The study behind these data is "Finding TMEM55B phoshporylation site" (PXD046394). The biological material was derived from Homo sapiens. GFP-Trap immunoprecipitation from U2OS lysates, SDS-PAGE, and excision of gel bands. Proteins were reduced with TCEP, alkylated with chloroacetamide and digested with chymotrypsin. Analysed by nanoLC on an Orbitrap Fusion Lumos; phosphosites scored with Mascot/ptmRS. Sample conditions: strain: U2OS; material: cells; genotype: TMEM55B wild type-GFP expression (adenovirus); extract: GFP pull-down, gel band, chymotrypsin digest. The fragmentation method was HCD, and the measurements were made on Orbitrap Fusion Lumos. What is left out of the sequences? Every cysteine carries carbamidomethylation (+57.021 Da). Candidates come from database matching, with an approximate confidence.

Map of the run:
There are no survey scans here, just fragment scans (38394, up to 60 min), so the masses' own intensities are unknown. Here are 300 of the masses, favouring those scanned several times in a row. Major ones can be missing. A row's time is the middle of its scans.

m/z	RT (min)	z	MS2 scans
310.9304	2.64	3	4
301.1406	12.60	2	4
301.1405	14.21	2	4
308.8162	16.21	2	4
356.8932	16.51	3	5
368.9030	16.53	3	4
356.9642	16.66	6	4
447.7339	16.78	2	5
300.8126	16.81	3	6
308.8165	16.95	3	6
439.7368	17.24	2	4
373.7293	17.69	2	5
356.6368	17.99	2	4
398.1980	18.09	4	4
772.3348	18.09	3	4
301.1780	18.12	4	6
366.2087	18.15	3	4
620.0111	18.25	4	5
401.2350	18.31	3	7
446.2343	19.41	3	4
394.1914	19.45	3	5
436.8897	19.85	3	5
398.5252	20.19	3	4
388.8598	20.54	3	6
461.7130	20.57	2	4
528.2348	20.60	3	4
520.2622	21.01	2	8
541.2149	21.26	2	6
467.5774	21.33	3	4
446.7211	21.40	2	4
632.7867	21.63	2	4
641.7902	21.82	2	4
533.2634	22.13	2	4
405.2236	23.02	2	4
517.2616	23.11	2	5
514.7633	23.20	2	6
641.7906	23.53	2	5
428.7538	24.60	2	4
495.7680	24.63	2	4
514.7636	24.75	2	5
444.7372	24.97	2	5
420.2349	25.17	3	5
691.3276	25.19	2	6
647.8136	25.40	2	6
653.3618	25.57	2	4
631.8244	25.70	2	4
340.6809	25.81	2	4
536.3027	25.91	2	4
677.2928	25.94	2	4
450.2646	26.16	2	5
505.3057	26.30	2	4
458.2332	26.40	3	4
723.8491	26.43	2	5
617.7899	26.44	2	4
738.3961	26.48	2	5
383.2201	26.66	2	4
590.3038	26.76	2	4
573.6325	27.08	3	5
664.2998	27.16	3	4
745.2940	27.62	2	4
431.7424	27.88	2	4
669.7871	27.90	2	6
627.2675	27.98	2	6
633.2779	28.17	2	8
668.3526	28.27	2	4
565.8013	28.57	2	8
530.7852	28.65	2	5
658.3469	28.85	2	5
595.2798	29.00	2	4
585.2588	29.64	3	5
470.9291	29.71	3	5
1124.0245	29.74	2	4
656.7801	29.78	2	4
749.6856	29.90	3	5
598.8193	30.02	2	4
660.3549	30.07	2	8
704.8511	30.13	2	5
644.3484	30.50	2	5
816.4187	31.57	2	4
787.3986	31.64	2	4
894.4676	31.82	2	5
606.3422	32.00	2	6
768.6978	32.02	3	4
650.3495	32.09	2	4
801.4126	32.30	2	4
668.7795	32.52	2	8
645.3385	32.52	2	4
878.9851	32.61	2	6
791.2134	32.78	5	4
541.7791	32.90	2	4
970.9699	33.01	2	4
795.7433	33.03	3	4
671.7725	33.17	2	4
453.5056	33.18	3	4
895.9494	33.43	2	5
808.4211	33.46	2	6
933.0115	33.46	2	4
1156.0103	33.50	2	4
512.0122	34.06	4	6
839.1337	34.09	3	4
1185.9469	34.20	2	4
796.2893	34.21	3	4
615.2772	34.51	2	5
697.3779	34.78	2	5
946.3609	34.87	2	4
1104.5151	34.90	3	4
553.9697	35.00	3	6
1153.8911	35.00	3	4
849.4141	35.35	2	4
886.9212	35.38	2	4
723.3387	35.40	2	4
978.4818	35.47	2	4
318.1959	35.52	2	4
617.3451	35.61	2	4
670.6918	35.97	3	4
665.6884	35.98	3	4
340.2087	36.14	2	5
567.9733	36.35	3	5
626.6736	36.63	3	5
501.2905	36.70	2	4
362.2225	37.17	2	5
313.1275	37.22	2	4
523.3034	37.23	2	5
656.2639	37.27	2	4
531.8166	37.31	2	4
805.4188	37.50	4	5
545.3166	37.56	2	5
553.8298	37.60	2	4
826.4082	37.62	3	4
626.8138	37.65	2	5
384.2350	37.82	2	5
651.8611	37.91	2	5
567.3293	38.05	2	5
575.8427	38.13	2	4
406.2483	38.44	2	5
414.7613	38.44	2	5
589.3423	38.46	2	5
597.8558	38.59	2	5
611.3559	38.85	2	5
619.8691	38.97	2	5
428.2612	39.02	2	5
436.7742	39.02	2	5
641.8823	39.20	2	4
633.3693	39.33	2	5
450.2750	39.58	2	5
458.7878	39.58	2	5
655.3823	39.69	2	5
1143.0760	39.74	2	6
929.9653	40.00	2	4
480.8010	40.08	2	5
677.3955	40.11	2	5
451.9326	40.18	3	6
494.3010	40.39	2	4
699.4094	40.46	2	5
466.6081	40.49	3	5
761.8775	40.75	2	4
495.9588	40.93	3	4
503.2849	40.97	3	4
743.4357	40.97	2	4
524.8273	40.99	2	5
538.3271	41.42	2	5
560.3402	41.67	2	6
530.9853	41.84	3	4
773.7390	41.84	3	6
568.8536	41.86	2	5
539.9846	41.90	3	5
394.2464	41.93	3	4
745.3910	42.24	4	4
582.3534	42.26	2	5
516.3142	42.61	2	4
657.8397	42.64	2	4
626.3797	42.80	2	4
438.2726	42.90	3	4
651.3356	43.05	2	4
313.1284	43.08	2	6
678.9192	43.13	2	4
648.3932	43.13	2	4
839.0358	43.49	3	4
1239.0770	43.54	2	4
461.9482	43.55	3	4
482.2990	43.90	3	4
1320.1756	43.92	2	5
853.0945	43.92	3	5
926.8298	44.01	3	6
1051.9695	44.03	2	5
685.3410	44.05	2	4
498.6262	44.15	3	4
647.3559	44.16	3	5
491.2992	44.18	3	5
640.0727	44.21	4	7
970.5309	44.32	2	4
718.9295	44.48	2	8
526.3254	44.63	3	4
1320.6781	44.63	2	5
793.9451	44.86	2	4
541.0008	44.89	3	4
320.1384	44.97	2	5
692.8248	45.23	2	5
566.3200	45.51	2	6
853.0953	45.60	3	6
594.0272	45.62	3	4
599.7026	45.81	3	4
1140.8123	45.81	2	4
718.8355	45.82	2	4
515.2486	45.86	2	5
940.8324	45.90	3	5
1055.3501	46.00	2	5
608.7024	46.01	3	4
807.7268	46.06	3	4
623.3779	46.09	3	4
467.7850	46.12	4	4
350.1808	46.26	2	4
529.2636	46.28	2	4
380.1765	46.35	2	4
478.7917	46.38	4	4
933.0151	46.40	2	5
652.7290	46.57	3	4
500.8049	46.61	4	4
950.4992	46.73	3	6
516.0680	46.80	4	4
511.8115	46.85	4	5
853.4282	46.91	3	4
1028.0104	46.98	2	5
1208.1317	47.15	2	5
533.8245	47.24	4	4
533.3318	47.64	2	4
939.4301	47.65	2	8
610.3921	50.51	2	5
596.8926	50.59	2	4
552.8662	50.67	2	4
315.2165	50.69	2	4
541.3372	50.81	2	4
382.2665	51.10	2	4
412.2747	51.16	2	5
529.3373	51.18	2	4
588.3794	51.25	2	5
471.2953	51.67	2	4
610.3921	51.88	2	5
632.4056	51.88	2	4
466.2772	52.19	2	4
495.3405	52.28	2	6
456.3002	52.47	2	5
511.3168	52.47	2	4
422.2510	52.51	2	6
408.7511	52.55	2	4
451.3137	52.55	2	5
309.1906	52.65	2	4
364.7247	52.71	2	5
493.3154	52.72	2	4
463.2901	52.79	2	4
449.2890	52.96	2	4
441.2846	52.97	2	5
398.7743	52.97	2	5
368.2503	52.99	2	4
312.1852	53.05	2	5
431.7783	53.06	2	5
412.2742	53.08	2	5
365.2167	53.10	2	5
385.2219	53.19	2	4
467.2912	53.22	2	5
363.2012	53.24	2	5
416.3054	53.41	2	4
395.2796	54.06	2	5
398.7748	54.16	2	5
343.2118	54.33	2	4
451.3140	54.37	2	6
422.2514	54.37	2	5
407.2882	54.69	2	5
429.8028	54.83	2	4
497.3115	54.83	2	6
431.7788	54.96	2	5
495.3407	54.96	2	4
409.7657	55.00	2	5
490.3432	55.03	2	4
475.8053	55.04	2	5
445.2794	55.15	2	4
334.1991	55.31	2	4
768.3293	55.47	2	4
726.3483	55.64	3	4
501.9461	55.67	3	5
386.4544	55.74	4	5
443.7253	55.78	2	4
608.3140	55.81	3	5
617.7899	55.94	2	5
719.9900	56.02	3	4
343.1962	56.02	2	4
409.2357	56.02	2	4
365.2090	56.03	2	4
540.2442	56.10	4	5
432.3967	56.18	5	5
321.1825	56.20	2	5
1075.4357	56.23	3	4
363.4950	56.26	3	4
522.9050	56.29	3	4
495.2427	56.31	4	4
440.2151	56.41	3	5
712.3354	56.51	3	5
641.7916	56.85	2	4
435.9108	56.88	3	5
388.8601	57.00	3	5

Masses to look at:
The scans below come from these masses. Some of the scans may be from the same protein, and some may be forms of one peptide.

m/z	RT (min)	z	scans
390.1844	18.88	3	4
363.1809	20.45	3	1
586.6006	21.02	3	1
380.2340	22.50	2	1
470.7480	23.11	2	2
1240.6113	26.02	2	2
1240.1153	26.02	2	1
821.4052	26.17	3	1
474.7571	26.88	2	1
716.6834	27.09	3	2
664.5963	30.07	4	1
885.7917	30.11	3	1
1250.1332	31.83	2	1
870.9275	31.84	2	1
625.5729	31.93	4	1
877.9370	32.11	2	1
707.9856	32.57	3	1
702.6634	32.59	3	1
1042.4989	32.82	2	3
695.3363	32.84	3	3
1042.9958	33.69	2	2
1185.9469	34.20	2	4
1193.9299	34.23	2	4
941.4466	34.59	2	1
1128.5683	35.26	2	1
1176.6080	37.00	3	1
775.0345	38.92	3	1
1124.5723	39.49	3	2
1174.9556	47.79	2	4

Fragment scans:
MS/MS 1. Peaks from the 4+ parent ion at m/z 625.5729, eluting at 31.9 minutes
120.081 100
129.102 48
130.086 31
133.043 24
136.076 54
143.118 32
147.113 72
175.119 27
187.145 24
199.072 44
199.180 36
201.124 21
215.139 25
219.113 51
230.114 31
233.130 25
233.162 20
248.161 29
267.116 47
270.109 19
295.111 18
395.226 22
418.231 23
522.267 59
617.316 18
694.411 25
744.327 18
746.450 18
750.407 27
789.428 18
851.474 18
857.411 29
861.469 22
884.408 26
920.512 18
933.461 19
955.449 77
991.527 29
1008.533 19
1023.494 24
Marked peaks:
175.12: y1 +R
522.27: y4 +PYS
789.43: y7 +PAV
920.51: y17++
230.11: b2 +TQ
136.08: immonium Y
Best hit: TQWEDPRLENVAITGPAVPYSR
Match probability: 0.60
Alternative assignments: none
From: E3 ubiquitin-protein ligase NEDD4 (NEDD4, P46934), if the peptide is right

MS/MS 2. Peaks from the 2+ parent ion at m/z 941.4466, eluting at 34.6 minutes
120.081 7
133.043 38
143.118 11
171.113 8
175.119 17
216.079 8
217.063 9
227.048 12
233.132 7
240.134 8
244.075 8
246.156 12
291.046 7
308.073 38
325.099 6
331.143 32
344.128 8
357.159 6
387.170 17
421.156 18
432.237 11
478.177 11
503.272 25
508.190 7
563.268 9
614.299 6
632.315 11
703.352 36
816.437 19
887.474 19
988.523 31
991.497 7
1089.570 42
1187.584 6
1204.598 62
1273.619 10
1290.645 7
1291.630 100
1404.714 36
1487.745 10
Marked peaks:
175.12: y1 +R
246.16: y2 +A
432.24: y3 +W
503.27: y4 +A
632.32: y5 +E
703.35: y6 +A
816.44: y7 +I
887.47: y8 +A
988.52: y9 +T
1089.57: y10 +T
1204.60: y11 +N[Deamidated]
1291.63: y12 +S
1404.71: y13 +L
171.11: b2 +AV
331.14: b3 +C
478.18: b4 +M[Oxidation]
614.30: y5-H2O
1273.62: y12-H2O
1487.75: y14-CH4SO
143.12: a2
308.07: int. CM[Oxidation]
387.17: int. EAW
421.16: int. CM[Oxidation]L
508.19: int. CM[Oxidation]LS
133.04: immonium C(cam)
Best hit: AVCM[Oxidation]LSN[Deamidated]TTAIAEAWAR
Match probability: 0.99
Alternative assignments: none
From: Tubulin alpha-1B chain (TUBA1B, P68363) (or a close relative)

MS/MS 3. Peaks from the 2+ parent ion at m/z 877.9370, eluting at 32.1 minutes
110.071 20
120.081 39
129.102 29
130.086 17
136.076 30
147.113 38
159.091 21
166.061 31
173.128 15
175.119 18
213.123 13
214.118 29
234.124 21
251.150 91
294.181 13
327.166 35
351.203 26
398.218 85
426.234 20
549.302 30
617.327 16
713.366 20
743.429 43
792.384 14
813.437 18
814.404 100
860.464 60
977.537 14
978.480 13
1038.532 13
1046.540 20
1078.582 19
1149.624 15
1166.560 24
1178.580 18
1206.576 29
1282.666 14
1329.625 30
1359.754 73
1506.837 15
Marked peaks:
147.11: y1 +K
294.18: y2 +F
351.20: y3 +G
549.30: y5 +PT
860.46: b7
1046.54: b8 +W
1206.58: b9 +C
129.10: y1-H2O
130.09: y1-NH3
1178.58: a9
120.08: immonium F
159.09: immonium W
Best hit: RTIQFVDWCPTGFK
Match probability: 0.85
Alternative assignments: none
From: Tubulin alpha-1A chain (TUBA1A, Q71U36) (or a close relative)

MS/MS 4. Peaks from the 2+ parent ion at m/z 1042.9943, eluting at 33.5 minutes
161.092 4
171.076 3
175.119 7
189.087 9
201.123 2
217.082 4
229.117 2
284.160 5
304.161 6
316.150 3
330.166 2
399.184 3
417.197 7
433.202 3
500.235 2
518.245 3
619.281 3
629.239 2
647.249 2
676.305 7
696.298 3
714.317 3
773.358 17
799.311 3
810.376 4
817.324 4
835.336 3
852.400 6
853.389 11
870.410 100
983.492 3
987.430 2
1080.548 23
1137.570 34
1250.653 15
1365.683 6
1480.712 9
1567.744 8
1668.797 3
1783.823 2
Marked peaks:
175.12: y1 +R
304.16: y2 +E
433.20: y3 +E
619.28: y4 +W
676.31: y5 +G
773.36: y6 +P
870.41: y7 +P
983.49: y8 +L
1080.55: y9 +P
1137.57: y10 +G
1250.65: y11 +L
1365.68: y12 +D
1480.71: y13 +N[Deamidated]
1567.74: y14 +S
1668.80: y15 +T
1783.82: y16 +D
189.09: b2 +TS
417.20: b4 +LD
518.25: b5 +T
835.34: b8 +SN[Deamidated]D
852.40: y7-H2O
853.39: y7-NH3
171.08: b2-H2O
284.16: b3-H2O
399.18: b4-H2O
500.24: b5-H2O
817.32: b8-H2O
987.43: b10-H2O
161.09: a2
201.12: int. SL
217.08: int. DT
229.12: int. LD
316.15: int. SLD
330.17: int. LDT
696.30: int. PPGWEE
Best hit: TSLDTSN[Deamidated]DLGPLPPGWEER
Match probability: 0.99
Alternative assignments: none
From: E3 ubiquitin-protein ligase NEDD4 (NEDD4, P46934)

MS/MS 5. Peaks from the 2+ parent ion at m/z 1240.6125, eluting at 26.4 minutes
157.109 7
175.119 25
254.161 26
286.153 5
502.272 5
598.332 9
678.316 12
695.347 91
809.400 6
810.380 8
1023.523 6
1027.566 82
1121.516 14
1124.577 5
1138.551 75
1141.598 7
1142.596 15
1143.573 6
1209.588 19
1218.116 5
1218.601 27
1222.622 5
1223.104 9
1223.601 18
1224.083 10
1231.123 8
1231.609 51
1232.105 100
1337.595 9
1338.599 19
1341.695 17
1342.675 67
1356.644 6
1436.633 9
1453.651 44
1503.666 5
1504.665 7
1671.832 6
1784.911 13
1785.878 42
Marked peaks:
175.12: y1 +R
502.27: y4 +QAQ
1027.57: y9
1142.60: y10 +N[Deamidated]
1342.68: y12 +AE
1671.83: y15 +LTD
1785.88: y16 +N
254.16: b2 +RP
695.35: b6
809.40: b7 +N
1023.52: b9 +LT
1138.55: b10 +D
1209.59: b11 +A
1453.65: b13 +EN[Deamidated]
157.11: y1-H2O
286.15: y2-NH3
598.33: y5-NH3
678.32: b6-NH3
1121.52: b10-NH3
1436.63: b13-NH3
1231.61: parent-H2O++
1232.11: parent-NH3++
Best hit: RPTPQDNLTDAEN[Deamidated]GNIQLQAQR
Match probability: 0.90
Alternative assignments: none
From: E3 ubiquitin-protein ligase NEDD4 (NEDD4, P46934)

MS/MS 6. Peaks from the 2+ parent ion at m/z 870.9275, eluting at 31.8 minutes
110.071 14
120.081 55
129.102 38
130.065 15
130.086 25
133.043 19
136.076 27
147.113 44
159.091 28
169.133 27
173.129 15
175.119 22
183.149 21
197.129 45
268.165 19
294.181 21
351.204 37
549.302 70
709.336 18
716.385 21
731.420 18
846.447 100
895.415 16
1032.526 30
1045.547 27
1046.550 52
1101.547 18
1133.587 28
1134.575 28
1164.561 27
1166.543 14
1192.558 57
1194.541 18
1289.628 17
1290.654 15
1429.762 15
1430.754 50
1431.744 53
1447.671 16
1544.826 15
Marked peaks:
147.11: y1 +K
294.18: y2 +F
351.20: y3 +G
549.30: y5 +PT
709.34: y6 +C
895.42: y7 +W
731.42: b6
846.45: b7 +D
1032.53: b8 +W
1192.56: b9 +C
1447.67: b12 +PTG
129.10: y1-H2O
130.09: y1-NH3
1164.56: a9
120.08: immonium F
133.04: immonium C(cam)
159.09: immonium W
Best hit: RSIQFVDWCPTGFK
Match probability: 0.99
Alternative assignments: none
From: Tubulin alpha-1B chain (TUBA1B, P68363) (or a close relative)

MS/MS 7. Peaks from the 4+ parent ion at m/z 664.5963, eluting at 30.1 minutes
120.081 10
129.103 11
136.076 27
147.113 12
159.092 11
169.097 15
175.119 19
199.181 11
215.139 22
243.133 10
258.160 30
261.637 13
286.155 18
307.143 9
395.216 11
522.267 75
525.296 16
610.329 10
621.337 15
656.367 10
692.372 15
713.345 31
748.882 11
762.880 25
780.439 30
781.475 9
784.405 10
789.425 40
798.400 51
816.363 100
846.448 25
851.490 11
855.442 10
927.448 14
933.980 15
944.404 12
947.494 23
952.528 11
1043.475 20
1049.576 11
Marked peaks:
175.12: y1 +R
522.27: y4 +PYS
261.64: y4++
621.34: y5 +V
692.37: y6 +A
789.43: y7 +P
395.22: y7++
846.45: y8 +G
947.49: y9 +T
816.36: b6
713.35: b11++
762.88: b12++ +V
798.40: b13++ +A
933.98: b16++ +ITG
169.10: int. PA
215.14: int. IT
243.13: int. LE
610.33: int. PRLEN
136.08: immonium Y
159.09: immonium W
Best hit: RTQWEDPRLENVAITGPAVPYSR
Match probability: 0.99
Alternative assignments: none
From: E3 ubiquitin-protein ligase NEDD4 (NEDD4, P46934)

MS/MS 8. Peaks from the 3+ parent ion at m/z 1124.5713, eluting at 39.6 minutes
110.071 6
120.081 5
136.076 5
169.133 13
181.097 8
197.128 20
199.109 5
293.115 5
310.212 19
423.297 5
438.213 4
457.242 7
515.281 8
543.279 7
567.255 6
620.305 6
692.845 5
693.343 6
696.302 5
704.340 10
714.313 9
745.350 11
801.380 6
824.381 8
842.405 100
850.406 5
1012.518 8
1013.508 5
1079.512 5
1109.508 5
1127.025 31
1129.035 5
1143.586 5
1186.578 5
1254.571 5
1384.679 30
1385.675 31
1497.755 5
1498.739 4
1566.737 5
Marked peaks:
745.35: y6
842.41: y7 +P
1012.52: y9 +GL
1186.58: y11 +SS
1384.68: y13 +PT
692.85: y13++
1497.76: y14 +L
457.24: b5
620.31: b6 +Y
1254.57: b11
850.41: b8-H2O
169.13: int. PV-CO
181.10: int. PT-H2O
197.13: int. PV
199.11: int. PT
310.21: int. LPV
423.30: int. LPVL
438.21: int. PPGW
543.28: int. PTSSGL
567.26: int. PPGWE
696.30: int. PPGWEE
120.08: immonium F
136.08: immonium Y
693.34: y13++ 13C
1385.68: y13 13C
Best hit: GSLQAYTFEEQPTLPVLLPTSSGLPPGWEEK
Match probability: 0.90
Alternative assignments: none
From: E3 ubiquitin-protein ligase NEDD4 (NEDD4, P46934)

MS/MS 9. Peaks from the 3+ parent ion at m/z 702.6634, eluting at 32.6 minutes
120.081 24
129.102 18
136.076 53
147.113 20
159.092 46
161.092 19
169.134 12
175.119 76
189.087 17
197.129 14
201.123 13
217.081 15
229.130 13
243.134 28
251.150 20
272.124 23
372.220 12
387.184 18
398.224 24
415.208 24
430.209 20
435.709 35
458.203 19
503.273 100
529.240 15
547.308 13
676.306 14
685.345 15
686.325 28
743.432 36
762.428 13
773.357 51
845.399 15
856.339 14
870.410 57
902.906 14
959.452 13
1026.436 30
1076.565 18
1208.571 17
Compared with scan 4, the neutral mass is about 20.99 Da heavier. Shared peaks include scan 4's b2, y1, y5, y6 and y7.
Marked peaks:
175.12: y1 +R
676.31: y5
773.36: y6 +P
387.18: y6++
870.41: y7 +P
435.71: y7++
845.40: y15++
902.91: y16++ +D
959.45: y17++ +L
189.09: b2 +TS
1026.44: b10
161.09: a2
201.12: int. SL
217.08: int. DT
159.09: immonium W
Best hit: TSLDTSNDLGPLPPGWEER with a sodium ion in place of a proton (+21.982 Da); the site is not settled
Match probability: 0.90
Alternative assignments: none
From: E3 ubiquitin-protein ligase NEDD4 (NEDD4, P46934)

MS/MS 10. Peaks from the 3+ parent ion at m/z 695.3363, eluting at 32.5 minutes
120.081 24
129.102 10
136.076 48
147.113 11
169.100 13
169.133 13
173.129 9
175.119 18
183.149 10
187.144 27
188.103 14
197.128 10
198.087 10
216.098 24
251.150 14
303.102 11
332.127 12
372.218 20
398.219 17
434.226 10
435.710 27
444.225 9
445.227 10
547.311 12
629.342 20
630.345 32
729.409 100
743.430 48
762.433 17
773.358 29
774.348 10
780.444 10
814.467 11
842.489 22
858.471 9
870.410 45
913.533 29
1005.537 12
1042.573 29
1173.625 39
Compared with scan 4, this peptide measures about 0.99 Da lighter. Recurring here: that scan's y1, y6 and y7.
Marked peaks:
175.12: y1 +R
773.36: y6
870.41: y7 +P
435.71: y7++
Best hit: TSLDTSNDLGPLPPGWEER
Match probability: 0.60
Alternative assignments: none
From: E3 ubiquitin-protein ligase NEDD4 (NEDD4, P46934), if the peptide is right

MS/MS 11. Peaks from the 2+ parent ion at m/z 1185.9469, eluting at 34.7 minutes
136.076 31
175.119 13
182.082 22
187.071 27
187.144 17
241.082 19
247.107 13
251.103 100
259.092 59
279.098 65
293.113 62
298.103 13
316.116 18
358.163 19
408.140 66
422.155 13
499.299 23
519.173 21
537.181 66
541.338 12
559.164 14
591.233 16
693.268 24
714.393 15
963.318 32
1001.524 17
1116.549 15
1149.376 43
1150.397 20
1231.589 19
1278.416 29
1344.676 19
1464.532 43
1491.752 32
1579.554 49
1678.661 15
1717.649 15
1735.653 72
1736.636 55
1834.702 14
Marked peaks:
182.08: y1 +Y
519.17: y4 +GE[Cation:Na]E
963.32: y8
1149.38: y10 +GE
1278.42: y11 +E
1464.53: y13 +SV
1579.55: y14 +D
1735.65: y16 +GV
1834.70: y17 +V
279.10: b2 +DY
408.14: b3 +E
537.18: b4 +E
693.27: b6 +VG
293.11: y2-H2O
1717.65: y16-H2O
251.10: a2
187.07: int. EG
241.08: int. EE-H2O
259.09: int. EE
298.10: int. EGE-H2O
316.12: int. EGE
358.16: int. EEV
422.16: int. YEE
136.08: immonium Y
Best hit: DYEEVGVDSVEGEGEEEGEEY with a sodium ion in place of a proton (+21.982 Da); the site is not settled
Match probability: 0.90
Alternative assignments: none
From: Tubulin alpha-1B chain (TUBA1B, P68363) (or a close relative)

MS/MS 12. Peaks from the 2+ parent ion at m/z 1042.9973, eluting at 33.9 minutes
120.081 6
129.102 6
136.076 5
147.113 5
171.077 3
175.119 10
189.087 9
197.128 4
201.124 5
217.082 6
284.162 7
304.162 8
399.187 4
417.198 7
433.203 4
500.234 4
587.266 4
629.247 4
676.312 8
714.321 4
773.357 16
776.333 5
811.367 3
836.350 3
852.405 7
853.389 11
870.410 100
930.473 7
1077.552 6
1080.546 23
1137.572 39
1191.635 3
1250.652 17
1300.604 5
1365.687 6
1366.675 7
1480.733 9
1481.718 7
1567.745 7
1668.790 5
The same precursor as scan 4 and at about the same time. Shared peaks include scan 4's y6, y7, y9, y10, y11, y12, y14 and y15.
Marked peaks:
175.12: y1 +R
304.16: y2 +E
433.20: y3 +E
676.31: y5 +GW
773.36: y6 +P
870.41: y7 +P
1080.55: y9 +PL
1137.57: y10 +G
1250.65: y11 +L
1365.69: y12 +D
1567.75: y14 +SN[Deamidated]
1668.79: y15 +T
189.09: b2 +TS
417.20: b4 +LD
852.41: y7-H2O
853.39: y7-NH3
171.08: b2-H2O
284.16: b3-H2O
399.19: b4-H2O
500.23: b5-H2O
587.27: b6-H2O
201.12: int. SL
217.08: int. DT
Best hit: TSLDTSN[Deamidated]DLGPLPPGWEER
Match probability: 0.90
Alternative assignments: none
From: E3 ubiquitin-protein ligase NEDD4 (NEDD4, P46934)

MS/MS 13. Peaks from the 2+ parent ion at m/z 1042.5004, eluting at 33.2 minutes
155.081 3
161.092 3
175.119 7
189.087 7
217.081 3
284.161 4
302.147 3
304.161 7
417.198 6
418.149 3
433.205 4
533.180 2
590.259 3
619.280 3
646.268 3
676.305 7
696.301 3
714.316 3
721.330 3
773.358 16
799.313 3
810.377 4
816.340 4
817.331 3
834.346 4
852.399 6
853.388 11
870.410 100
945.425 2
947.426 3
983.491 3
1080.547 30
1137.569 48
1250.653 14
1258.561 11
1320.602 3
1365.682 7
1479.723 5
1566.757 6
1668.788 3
Against scan 4, this peptide measures about 0.99 Da lighter. Recurring here: scan 4's y5, y6, y7, y8, y9, y10, y11 and y12. Shifted by that mass: that scan's b8 to 834.35, y13 to 1479.72, y14 to 1566.76.
Marked peaks:
175.12: y1 +R
304.16: y2 +E
433.21: y3 +E
619.28: y4 +W
676.31: y5 +G
773.36: y6 +P
870.41: y7 +P
983.49: y8 +L
1080.55: y9 +P
1137.57: y10 +G
1250.65: y11 +L
1365.68: y12 +D
1479.72: y13 +N
1566.76: y14 +S
189.09: b2 +TS
417.20: b4 +LD
834.35: b8
947.43: b9 +L
852.40: y7-H2O
853.39: y7-NH3
284.16: b3-H2O
816.34: b8-H2O
161.09: a2
155.08: int. GP
217.08: int. DT
696.30: int. PPGWEE
Best hit: TSLDTSNDLGPLPPGWEER
Match probability: 0.99
Alternative assignments: none
From: E3 ubiquitin-protein ligase NEDD4 (NEDD4, P46934)

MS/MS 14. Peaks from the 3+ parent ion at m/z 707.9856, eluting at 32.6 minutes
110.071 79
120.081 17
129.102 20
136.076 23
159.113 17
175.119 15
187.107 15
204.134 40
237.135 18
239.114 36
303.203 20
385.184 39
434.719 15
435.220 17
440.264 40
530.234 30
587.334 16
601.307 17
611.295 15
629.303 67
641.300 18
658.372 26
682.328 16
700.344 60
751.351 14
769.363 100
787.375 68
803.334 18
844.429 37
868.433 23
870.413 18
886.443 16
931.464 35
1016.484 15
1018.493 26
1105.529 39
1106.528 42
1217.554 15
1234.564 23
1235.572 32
Marked peaks:
175.12: y1 +R
870.41: y7
Best hit: TSLDTSNDLGPLPPGWEER with a calcium ion in place of two protons (+37.947 Da); the site is not settled
Match probability: 0.40
Alternative assignments: none
From: E3 ubiquitin-protein ligase NEDD4 (NEDD4, P46934), if the peptide is right

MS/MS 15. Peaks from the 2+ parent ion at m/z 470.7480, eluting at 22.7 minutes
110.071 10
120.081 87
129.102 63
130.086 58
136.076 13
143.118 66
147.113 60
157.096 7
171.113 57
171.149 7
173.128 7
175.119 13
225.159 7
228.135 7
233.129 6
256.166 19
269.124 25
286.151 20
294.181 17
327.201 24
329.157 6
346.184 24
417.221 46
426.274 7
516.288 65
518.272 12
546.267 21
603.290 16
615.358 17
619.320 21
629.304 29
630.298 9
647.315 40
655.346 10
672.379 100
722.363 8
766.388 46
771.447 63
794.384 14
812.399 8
Marked peaks:
147.11: y1 +K
294.18: y2 +F
655.35: y5 +PYT
286.15: b2 +ER
546.27: b4 +PY
647.32: b5 +T
794.38: b6 +F
129.10: y1-H2O
130.09: y1-NH3
269.12: b2-NH3
629.30: b5-H2O
518.27: a4
619.32: a5
766.39: a6
120.08: immonium F
136.08: immonium Y
Best hit: ERPYTFK
Match probability: 0.95
Alternative assignments: none
From: E3 ubiquitin-protein ligase NEDD4 (NEDD4, P46934) (or a close relative)

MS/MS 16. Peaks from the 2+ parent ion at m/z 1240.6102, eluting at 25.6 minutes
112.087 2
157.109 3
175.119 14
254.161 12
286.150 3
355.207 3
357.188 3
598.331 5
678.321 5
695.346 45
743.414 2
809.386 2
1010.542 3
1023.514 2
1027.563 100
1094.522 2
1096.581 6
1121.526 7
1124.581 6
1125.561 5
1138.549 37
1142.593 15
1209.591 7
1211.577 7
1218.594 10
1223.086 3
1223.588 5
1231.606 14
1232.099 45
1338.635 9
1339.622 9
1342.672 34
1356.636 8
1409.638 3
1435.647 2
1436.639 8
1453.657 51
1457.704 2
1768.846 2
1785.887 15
Same precursor as scan 5. Recurring here: scan 5's b10, b11, b13, y1, y9, y10, y12 and y16.
Marked peaks:
175.12: y1 +R
743.41: y6
1027.56: y9 +GNI
1142.59: y10 +N[Deamidated]
1342.67: y12 +AE
1457.70: y13 +D
1785.89: y16 +NLT
254.16: b2 +RP
355.21: b3 +T
695.35: b6 +PQD
809.39: b7 +N
1023.51: b9 +LT
1138.55: b10 +D
1209.59: b11 +A
1338.64: b12 +E
1453.66: b13 +N[Deamidated]
157.11: y1-H2O
286.15: y2-NH3
357.19: y3-NH3
598.33: y5-NH3
1010.54: y9-NH3
1125.56: y10-NH3
1768.85: y16-NH3
678.32: b6-NH3
1121.53: b10-NH3
1435.65: b13-H2O
1436.64: b13-NH3
1231.61: parent-H2O++
1232.10: parent-NH3++
112.09: immonium R-NH3
Best hit: RPTPQDNLTDAEN[Deamidated]GNIQLQAQR
Match probability: 0.99
Alternative assignments: none
From: E3 ubiquitin-protein ligase NEDD4 (NEDD4, P46934)

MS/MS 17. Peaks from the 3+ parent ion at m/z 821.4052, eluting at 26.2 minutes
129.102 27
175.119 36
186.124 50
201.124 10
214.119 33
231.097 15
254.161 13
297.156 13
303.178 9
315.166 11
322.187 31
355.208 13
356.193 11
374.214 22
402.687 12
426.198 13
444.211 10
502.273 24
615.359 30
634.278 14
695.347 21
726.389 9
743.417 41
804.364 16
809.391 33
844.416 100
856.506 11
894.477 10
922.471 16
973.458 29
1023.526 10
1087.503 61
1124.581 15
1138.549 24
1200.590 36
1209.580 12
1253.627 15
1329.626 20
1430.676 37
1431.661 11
Marked peaks:
175.12: y1 +R
303.18: y2 +Q
374.21: y3 +A
502.27: y4 +Q
615.36: y5 +L
743.42: y6 +Q
856.51: y7 +I
1124.58: y10 +NGN[Ammonia-loss]
1253.63: y11 +E
254.16: b2 +RP
355.21: b3 +T
695.35: b6 +PQD
809.39: b7 +N
922.47: b8 +L
1023.53: b9 +T
1138.55: b10 +D
1209.58: b11 +A
726.39: y6-NH3
894.48: a8
444.21: int. DNLT
Best hit: RPTPQDNLTDAENGN[Ammonia-loss]IQLQAQR
Match probability: 0.35
Alternative assignments: RPTPQDNLTDAEN[Ammonia-loss]GNIQLQAQR, probability 0.35
Positional isomers that this scan does not fully resolve.
From: E3 ubiquitin-protein ligase NEDD4 (NEDD4, P46934), if the peptide is right

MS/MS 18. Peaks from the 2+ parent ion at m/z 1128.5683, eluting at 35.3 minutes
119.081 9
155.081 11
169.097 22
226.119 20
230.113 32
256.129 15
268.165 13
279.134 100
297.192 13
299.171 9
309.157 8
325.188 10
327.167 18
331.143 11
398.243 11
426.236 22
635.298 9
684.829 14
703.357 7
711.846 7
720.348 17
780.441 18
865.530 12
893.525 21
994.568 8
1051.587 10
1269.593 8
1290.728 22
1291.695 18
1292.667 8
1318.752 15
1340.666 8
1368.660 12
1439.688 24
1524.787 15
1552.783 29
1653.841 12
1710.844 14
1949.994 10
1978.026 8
Marked peaks:
279.13: y2 +PY
230.11: b2 +TQ
1269.59: b10
635.30: b10++
1368.66: b11 +V
684.83: b11++
1439.69: b12 +A
720.35: b12++
1552.78: b13 +I
1653.84: b14 +T
1710.84: b15 +G
1978.03: b18 +PAV
711.85: b12-NH3++
1340.67: a11
1524.79: a13
155.08: int. GP
169.10: int. PA
226.12: int. GPA
256.13: int. TGP
268.17: int. PAV
325.19: int. GPAV
327.17: int. TGPA
398.24: int. NVAI
Best hit: TQWEDPRLENVAITGPAVPY
Match probability: 0.90
Alternative assignments: none
From: E3 ubiquitin-protein ligase NEDD4 (NEDD4, P46934)

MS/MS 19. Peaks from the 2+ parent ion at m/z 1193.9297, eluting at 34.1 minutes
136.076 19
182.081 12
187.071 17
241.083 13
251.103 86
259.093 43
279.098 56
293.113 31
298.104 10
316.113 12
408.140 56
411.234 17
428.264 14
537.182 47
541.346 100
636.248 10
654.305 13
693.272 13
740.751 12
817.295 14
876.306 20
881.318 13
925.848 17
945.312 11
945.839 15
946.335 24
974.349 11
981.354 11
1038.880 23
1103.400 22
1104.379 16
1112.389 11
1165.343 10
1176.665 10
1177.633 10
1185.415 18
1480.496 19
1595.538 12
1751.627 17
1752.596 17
Marked peaks:
182.08: y1 +Y
279.10: b2 +DY
408.14: b3 +E
537.18: b4 +E
636.25: b5 +V
693.27: b6 +G
945.31: b8 +VD[Cation:Ca]
293.11: y2-H2O
251.10: a2
1185.42: parent-NH3++
187.07: int. EG
241.08: int. EE-H2O
259.09: int. EE
298.10: int. EGE-H2O
316.11: int. EGE
136.08: immonium Y
Best hit: DYEEVGVDSVEGEGEEEGEEY with a calcium ion in place of two protons (+37.947 Da); the site is not settled
Match probability: 0.40
Alternative assignments: none
From: Tubulin alpha-1B chain (TUBA1B, P68363) (or a close relative), if the peptide is right

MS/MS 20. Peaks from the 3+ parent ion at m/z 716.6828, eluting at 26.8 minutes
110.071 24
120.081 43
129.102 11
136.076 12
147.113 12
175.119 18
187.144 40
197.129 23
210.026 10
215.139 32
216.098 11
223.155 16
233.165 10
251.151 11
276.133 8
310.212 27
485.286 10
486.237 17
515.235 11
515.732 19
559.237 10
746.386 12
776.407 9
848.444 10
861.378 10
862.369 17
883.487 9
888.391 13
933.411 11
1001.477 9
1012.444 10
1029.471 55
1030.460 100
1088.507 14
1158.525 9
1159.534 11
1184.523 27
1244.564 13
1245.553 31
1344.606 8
Marked peaks:
175.12: y1 +R
486.24: y4 +HSS
862.37: y8
933.41: y9 +A
1030.46: y10 +P
515.73: y10++
1158.53: y11 +Q
1245.55: y12 +S
1344.61: y13 +V
215.14: b2 +LT
1012.44: y10-H2O
197.13: b2-H2O
310.21: b3-H2O
187.14: a2
216.10: int. SQ
110.07: immonium H
120.08: immonium F
1159.53: y11 13C
Best hit: LTIFGNSAVSQPASSSN[Deamidated]HSSR
Match probability: 0.85
Alternative assignments: none
From: E3 ubiquitin-protein ligase NEDD4 (NEDD4, P46934)

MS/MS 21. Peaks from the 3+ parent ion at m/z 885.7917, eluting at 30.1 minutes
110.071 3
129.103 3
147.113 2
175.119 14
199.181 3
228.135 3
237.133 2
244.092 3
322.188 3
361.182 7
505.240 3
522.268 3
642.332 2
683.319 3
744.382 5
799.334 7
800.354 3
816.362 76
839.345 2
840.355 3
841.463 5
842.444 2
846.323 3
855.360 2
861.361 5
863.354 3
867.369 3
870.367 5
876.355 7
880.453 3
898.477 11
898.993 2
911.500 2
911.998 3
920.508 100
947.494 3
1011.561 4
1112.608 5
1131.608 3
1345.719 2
Same neutral mass as scan 7, at another charge and at about the same time. Shared peaks include that scan's b6, y1, y4 and y9.
Marked peaks:
175.12: y1 +R
522.27: y4 +PYS
947.49: y9
1131.61: y11 +AI
920.51: y17++
816.36: b6
505.24: y4-NH3
911.50: y17-H2O++
912.00: y17-NH3++
683.32: b5-H2O
799.33: b6-NH3
244.09: int. EN
Best hit: RTQWEDPRLENVAITGPAVPYSR
Match probability: 0.60
Alternative assignments: none
From: E3 ubiquitin-protein ligase NEDD4 (NEDD4, P46934), if the peptide is right

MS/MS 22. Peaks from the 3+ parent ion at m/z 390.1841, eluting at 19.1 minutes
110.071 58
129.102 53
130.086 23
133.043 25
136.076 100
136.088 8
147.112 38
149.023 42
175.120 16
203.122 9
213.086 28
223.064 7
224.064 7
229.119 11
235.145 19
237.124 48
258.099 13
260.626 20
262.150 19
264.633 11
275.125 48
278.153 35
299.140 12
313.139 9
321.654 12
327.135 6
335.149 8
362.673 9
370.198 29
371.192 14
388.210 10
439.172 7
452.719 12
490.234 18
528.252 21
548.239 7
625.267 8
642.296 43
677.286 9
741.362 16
Marked peaks:
175.12: y1 +R
262.15: y2 +S
528.25: y4 +HE
264.63: y4++
642.30: y5 +N
321.65: y5++
741.36: y6 +V
371.19: y6++
452.72: y7++ +Y
625.27: y5-NH3
313.14: y5-NH3++
362.67: y6-NH3++
237.12: a2
299.14: int. YY-CO
327.14: int. YY
110.07: immonium H
136.08: immonium Y
Best hit: TYYVNHESR
Match probability: 0.99
Alternative assignments: none
From: E3 ubiquitin-protein ligase NEDD4 (NEDD4, P46934)

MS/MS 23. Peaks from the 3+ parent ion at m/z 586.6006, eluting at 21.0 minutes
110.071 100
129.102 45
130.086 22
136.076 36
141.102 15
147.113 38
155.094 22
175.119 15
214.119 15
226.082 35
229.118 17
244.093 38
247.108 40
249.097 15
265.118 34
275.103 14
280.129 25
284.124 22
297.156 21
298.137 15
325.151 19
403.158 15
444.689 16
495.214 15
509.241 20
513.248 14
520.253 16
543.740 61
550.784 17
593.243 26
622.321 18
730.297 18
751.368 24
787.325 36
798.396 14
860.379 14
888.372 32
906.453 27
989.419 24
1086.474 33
Marked peaks:
175.12: y1 +R
593.24: y5
730.30: y6 +H
787.33: y7 +G
888.37: y8 +T
444.69: y8++
989.42: y9 +T
495.21: y9++
1086.47: y10 +P
543.74: y10++
244.09: b2 +EN
226.08: b2-H2O
325.15: b3-H2O
751.37: b7-H2O
214.12: int. NV
229.12: int. VE
110.07: immonium H
Best hit: ENVELSPTTGHCNSGR
Match probability: 0.99
Alternative assignments: none
From: Neurofibromin (NF1, P21359)

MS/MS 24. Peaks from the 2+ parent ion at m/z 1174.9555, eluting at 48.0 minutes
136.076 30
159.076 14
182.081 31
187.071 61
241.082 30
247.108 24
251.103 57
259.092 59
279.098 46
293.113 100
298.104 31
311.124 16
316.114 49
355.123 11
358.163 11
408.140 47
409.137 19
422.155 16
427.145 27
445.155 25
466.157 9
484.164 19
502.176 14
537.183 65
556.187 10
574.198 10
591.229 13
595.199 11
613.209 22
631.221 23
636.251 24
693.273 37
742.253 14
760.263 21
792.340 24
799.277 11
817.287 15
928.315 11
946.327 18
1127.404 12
Against scan 11, this peptide measures about 21.98 Da lighter. Shared peaks include that scan's b2, b3, b4, b6 and y1. Moved by the same mass: scan 11's y10 to 1127.40.
Marked peaks:
182.08: y1 +Y
311.12: y2 +E
1127.40: y10
279.10: b2 +DY
408.14: b3 +E
537.18: b4 +E
636.25: b5 +V
693.27: b6 +G
792.34: b7 +V
293.11: y2-H2O
422.16: y3-H2O
251.10: a2
159.08: int. EG-CO
187.07: int. EG
241.08: int. EE-H2O
259.09: int. EE
298.10: int. EGE-H2O
316.11: int. EGE
358.16: int. EEV
445.16: int. EGEE
136.08: immonium Y
Best hit: DYEEVGVDSVEGEGEEEGEEY
Match probability: 0.90
Alternative assignments: none
From: Tubulin alpha-1B chain (TUBA1B, P68363) (or a close relative)

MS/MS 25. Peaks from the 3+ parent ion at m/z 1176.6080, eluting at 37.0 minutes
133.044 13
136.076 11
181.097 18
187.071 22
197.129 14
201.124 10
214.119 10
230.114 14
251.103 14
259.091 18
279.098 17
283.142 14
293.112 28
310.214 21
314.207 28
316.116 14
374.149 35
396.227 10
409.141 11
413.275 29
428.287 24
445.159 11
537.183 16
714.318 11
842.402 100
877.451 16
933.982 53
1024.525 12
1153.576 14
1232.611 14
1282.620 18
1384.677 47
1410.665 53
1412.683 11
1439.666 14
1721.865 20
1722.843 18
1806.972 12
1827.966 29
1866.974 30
Against scan 8, this peptide measures about 156.11 Da heavier. Recurring here: that scan's y7 and y13. Shifted by that mass: that scan's b11 to 1410.67 (b12 here).
Marked peaks:
842.40: y7
1384.68: y13
1806.97: y17
877.45: b8
1024.53: b9 +F
1153.58: b10 +E
1282.62: b11 +E
1410.67: b12 +Q
1721.87: b15 +PTL
310.21: int. LPV
136.08: immonium Y
Best hit: RGSLQAYTFEEQPTLPVLLPTSSGLPPGWEEK
Match probability: 0.90
Alternative assignments: none
From: E3 ubiquitin-protein ligase NEDD4 (NEDD4, P46934)

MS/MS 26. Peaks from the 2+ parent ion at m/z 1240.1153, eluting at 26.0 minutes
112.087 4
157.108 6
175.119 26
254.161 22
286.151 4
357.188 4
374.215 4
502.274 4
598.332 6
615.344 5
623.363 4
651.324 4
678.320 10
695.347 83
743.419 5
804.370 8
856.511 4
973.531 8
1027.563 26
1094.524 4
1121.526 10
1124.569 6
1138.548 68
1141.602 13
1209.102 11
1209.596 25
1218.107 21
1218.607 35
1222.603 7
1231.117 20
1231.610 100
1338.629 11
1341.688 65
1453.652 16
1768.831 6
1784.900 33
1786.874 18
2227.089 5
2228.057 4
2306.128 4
Compared with scan 16, the neutral mass is about 0.99 Da lighter. Shared peaks include that scan's b2, b6, b10, b11, b12, y1, y6 and y9. Shifted by that mass: that scan's y10 to 1141.60, y12 to 1341.69, y16 to 1784.90.
Marked peaks:
175.12: y1 +R
374.22: y3 +AQ
502.27: y4 +Q
743.42: y6 +QL
1027.56: y9 +GNI
1141.60: y10 +N
1341.69: y12 +AE
1784.90: y16
254.16: b2 +RP
695.35: b6
1138.55: b10
1209.60: b11 +A
1338.63: b12 +E
157.11: y1-H2O
286.15: y2-NH3
357.19: y3-NH3
598.33: y5-NH3
678.32: b6-NH3
1121.53: b10-NH3
1231.12: parent-H2O++
1231.61: parent-NH3++
112.09: immonium R-NH3
Best hit: RPTPQDNLTDAENGNIQLQAQR
Match probability: 0.99
Alternative assignments: none
From: E3 ubiquitin-protein ligase NEDD4 (NEDD4, P46934)

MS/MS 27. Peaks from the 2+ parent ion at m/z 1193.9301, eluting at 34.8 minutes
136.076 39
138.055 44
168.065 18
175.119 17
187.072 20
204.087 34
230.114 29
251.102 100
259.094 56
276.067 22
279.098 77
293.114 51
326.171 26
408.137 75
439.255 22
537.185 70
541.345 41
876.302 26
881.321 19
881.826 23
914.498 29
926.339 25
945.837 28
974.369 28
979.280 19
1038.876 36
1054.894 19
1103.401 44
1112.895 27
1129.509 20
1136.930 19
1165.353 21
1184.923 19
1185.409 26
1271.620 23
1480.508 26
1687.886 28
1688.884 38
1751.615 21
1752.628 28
Marked peaks:
979.28: y8
1165.35: y10 +GE
1480.51: y13 +SVE
1751.62: y16 +GVD
279.10: b2 +DY
408.14: b3 +E
537.19: b4 +E
293.11: y2-H2O
251.10: a2
1184.92: parent-H2O++
1185.41: parent-NH3++
187.07: int. EG
259.09: int. EE
136.08: immonium Y
1752.63: y16 13C
Best hit: DYEEVGVDSVEGEGEEEGEEY plus a calcium ion in place of two protons (+37.947 Da), site not determined
Match probability: 0.40
Alternative assignments: none
From: Tubulin alpha-1B chain (TUBA1B, P68363) (or a close relative), if the peptide is right

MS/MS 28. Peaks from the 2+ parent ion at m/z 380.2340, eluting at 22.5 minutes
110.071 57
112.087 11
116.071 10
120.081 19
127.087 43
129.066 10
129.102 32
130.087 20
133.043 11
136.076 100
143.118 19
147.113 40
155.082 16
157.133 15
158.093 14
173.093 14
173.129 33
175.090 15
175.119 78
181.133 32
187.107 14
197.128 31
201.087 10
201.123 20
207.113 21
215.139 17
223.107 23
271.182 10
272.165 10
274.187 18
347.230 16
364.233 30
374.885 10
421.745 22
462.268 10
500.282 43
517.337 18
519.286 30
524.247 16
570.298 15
Marked peaks:
147.11: y1 +K
201.12: b2 +VT
272.17: b3 +A
129.10: y1-H2O
130.09: y1-NH3
173.13: a2
Best hit: VTAILDK
Match probability: 0.25
Alternative assignments: SLAEIVK, probability 0.15; EIAVTVK, probability 0.05
Another sequence also explains some of the peaks.
From: Neurofibromin (NF1, P21359), if the peptide is right

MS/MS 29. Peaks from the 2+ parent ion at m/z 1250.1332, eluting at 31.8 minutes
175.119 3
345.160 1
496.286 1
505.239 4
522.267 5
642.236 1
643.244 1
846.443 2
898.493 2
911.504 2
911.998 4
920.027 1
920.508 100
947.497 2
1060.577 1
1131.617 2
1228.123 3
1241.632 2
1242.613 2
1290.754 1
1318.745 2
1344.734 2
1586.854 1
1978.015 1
Relative to scan 7, the neutral mass is about 156.10 Da lighter. Shared peaks include scan 7's y1, y4, y8 and y9.
Marked peaks:
175.12: y1 +R
522.27: y4 +PYS
846.44: y8
947.50: y9 +T
1060.58: y10 +I
1131.62: y11 +A
1344.73: y13 +NV
1586.85: y15 +LE
920.51: y17++ +PR
1978.02: b18
505.24: y4-NH3
911.50: y17-H2O++
912.00: y17-NH3++
1241.63: parent-NH3++
496.29: int. PRLE
Best hit: TQWEDPRLENVAITGPAVPYSR
Match probability: 0.90
Alternative assignments: none
From: E3 ubiquitin-protein ligase NEDD4 (NEDD4, P46934)

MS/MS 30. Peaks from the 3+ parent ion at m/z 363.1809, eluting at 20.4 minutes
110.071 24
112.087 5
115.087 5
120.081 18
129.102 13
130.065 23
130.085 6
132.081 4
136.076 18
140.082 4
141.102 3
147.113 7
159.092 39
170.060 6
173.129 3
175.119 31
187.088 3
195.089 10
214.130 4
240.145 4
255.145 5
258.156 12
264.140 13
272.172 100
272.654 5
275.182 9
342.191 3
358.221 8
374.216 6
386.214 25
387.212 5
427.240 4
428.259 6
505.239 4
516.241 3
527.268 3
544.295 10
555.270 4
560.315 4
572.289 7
Marked peaks:
175.12: y1 +R
272.17: y2 +P
516.24: y4 +ED
258.16: b2 +RT
386.21: b3 +Q
572.29: b4 +W
255.15: y2-NH3
240.15: b2-H2O
555.27: b4-NH3
358.22: a3
544.30: a4
112.09: immonium R-NH3
159.09: immonium W
Best hit: RTQWEDPR
Match probability: 0.99
Alternative assignments: none
From: E3 ubiquitin-protein ligase NEDD4 (NEDD4, P46934)

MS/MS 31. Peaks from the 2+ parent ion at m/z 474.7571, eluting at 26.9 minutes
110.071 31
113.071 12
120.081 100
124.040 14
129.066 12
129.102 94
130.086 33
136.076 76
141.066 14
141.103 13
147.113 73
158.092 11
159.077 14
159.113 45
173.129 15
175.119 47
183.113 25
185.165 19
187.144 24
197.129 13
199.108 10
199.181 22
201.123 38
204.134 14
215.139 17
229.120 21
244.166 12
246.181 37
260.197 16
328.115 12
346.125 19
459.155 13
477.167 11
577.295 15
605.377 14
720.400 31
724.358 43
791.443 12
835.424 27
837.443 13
Marked peaks:
147.11: y1 +K
246.18: y2 +V
720.40: y6
835.42: y7 +D
229.12: b2 +LD
129.10: y1-H2O
130.09: y1-NH3
201.12: a2
328.12: int. DET-H2O
346.13: int. DET
477.17: int. DETM
Best hit: LDETMLVK
Match probability: 0.99
Alternative assignments: none
From: Neurofibromin (NF1, P21359)

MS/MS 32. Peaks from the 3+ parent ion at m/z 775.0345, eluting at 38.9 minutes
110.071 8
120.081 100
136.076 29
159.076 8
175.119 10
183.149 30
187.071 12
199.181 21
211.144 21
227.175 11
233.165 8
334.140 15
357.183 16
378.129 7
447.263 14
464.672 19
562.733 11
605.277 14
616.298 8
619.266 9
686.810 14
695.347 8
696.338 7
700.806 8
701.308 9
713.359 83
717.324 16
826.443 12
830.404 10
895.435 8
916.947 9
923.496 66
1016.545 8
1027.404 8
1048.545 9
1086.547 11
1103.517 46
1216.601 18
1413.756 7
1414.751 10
Marked peaks:
175.12: y1 +R
713.36: y6
357.18: y6++
826.44: y7 +L
923.50: y8 +P
916.95: y16++
378.13: b3 +DDF
1027.40: b9
695.35: y6-H2O
696.34: y6-NH3
183.15: int. PL-CO
211.14: int. PL
120.08: immonium F
136.08: immonium Y
Best hit: DDFLGQVDVPLYPLPTENPR, carrying a calcium ion in place of two protons (+37.947 Da) at an undetermined site
Match probability: 0.40
Alternative assignments: none
From: E3 ubiquitin-protein ligase NEDD4 (NEDD4, P46934), if the peptide is right

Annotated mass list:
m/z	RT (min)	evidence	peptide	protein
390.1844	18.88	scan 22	TYYVNHESR	NEDD4
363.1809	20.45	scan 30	RTQWEDPR	NEDD4
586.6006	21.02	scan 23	ENVELSPTTGHCNSGR	NF1
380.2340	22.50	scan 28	VTAILDK (only a guess)	NF1, if the peptide is right
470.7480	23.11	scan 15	ERPYTFK	NEDD4 (or a close relative)
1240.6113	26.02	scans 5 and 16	RPTPQDNLTDAEN[Deamidated]GNIQLQAQR	NEDD4
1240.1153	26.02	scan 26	RPTPQDNLTDAENGNIQLQAQR	NEDD4
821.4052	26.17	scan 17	RPTPQDNLTDAENGN[Ammonia-loss]IQLQAQR (only a guess)	NEDD4, if the peptide is right
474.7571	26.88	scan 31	LDETMLVK	NF1
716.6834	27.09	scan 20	LTIFGNSAVSQPASSSN[Deamidated]HSSR	NEDD4
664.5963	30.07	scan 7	RTQWEDPRLENVAITGPAVPYSR	NEDD4
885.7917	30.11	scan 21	RTQWEDPRLENVAITGPAVPYSR (uncertain)	NEDD4, if the peptide is right
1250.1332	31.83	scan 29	TQWEDPRLENVAITGPAVPYSR	NEDD4
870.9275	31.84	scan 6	RSIQFVDWCPTGFK	TUBA1B (or a close relative)
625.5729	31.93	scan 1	TQWEDPRLENVAITGPAVPYSR (uncertain)	NEDD4, if the peptide is right
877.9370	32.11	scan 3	RTIQFVDWCPTGFK	TUBA1A (or a close relative)
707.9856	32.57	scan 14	TSLDTSNDLGPLPPGWEER + a calcium ion in place of two protons (+37.947 Da) (site open) (only a guess)	NEDD4, if the peptide is right
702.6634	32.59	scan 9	TSLDTSNDLGPLPPGWEER + a sodium ion in place of a proton (+21.982 Da) (site open)	NEDD4
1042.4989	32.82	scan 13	TSLDTSNDLGPLPPGWEER	NEDD4
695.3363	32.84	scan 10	TSLDTSNDLGPLPPGWEER (uncertain)	NEDD4, if the peptide is right
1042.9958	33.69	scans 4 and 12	TSLDTSN[Deamidated]DLGPLPPGWEER	NEDD4
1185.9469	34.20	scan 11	DYEEVGVDSVEGEGEEEGEEY with a sodium ion in place of a proton (+21.982 Da); the site is not settled	TUBA1B (or a close relative)
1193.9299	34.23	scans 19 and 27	DYEEVGVDSVEGEGEEEGEEY with a calcium ion in place of two protons (+37.947 Da); the site is not settled (only a guess)	TUBA1B (or a close relative), if the peptide is right
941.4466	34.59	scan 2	AVCM[Oxidation]LSN[Deamidated]TTAIAEAWAR	TUBA1B (or a close relative)
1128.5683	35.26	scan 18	TQWEDPRLENVAITGPAVPY	NEDD4
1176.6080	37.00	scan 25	RGSLQAYTFEEQPTLPVLLPTSSGLPPGWEEK	NEDD4
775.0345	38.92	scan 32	DDFLGQVDVPLYPLPTENPR + a calcium ion in place of two protons (+37.947 Da) (site open) (only a guess)	NEDD4, if the peptide is right
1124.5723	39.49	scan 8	GSLQAYTFEEQPTLPVLLPTSSGLPPGWEEK	NEDD4
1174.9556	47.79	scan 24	DYEEVGVDSVEGEGEEEGEEY	TUBA1B (or a close relative)

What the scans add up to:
- Scans 2, 6, 11 and 24: 3 peptides of Tubulin alpha-1B chain (TUBA1B, P68363). These scans cover residues 339-352, 374-390 and 431-451 of its 451 residues. Each could also come from a close relative. Scans 19 and 27 may belong here too.
- Scans 4, 5, 7, 8, 9, 12, 13, 15, 16, 18, 20, 22, 25, 26, 29 and 30: 11 peptides of E3 ubiquitin-protein ligase NEDD4 (NEDD4, P46934). These scans cover residues 540-546, 626-634, 640-661, 724-776, 883-901 and 917-939 of its 1319 residues. 1 of the peptides could also come from a close relative. Scans 1, 10, 14, 17, 21 and 32 may belong here too.
- Scans 23 and 31: 2 peptides of Neurofibromin (NF1, P21359). These scans cover residues 104-111 and 2797-2812 of its 2839 residues. Scan 28 may belong here too.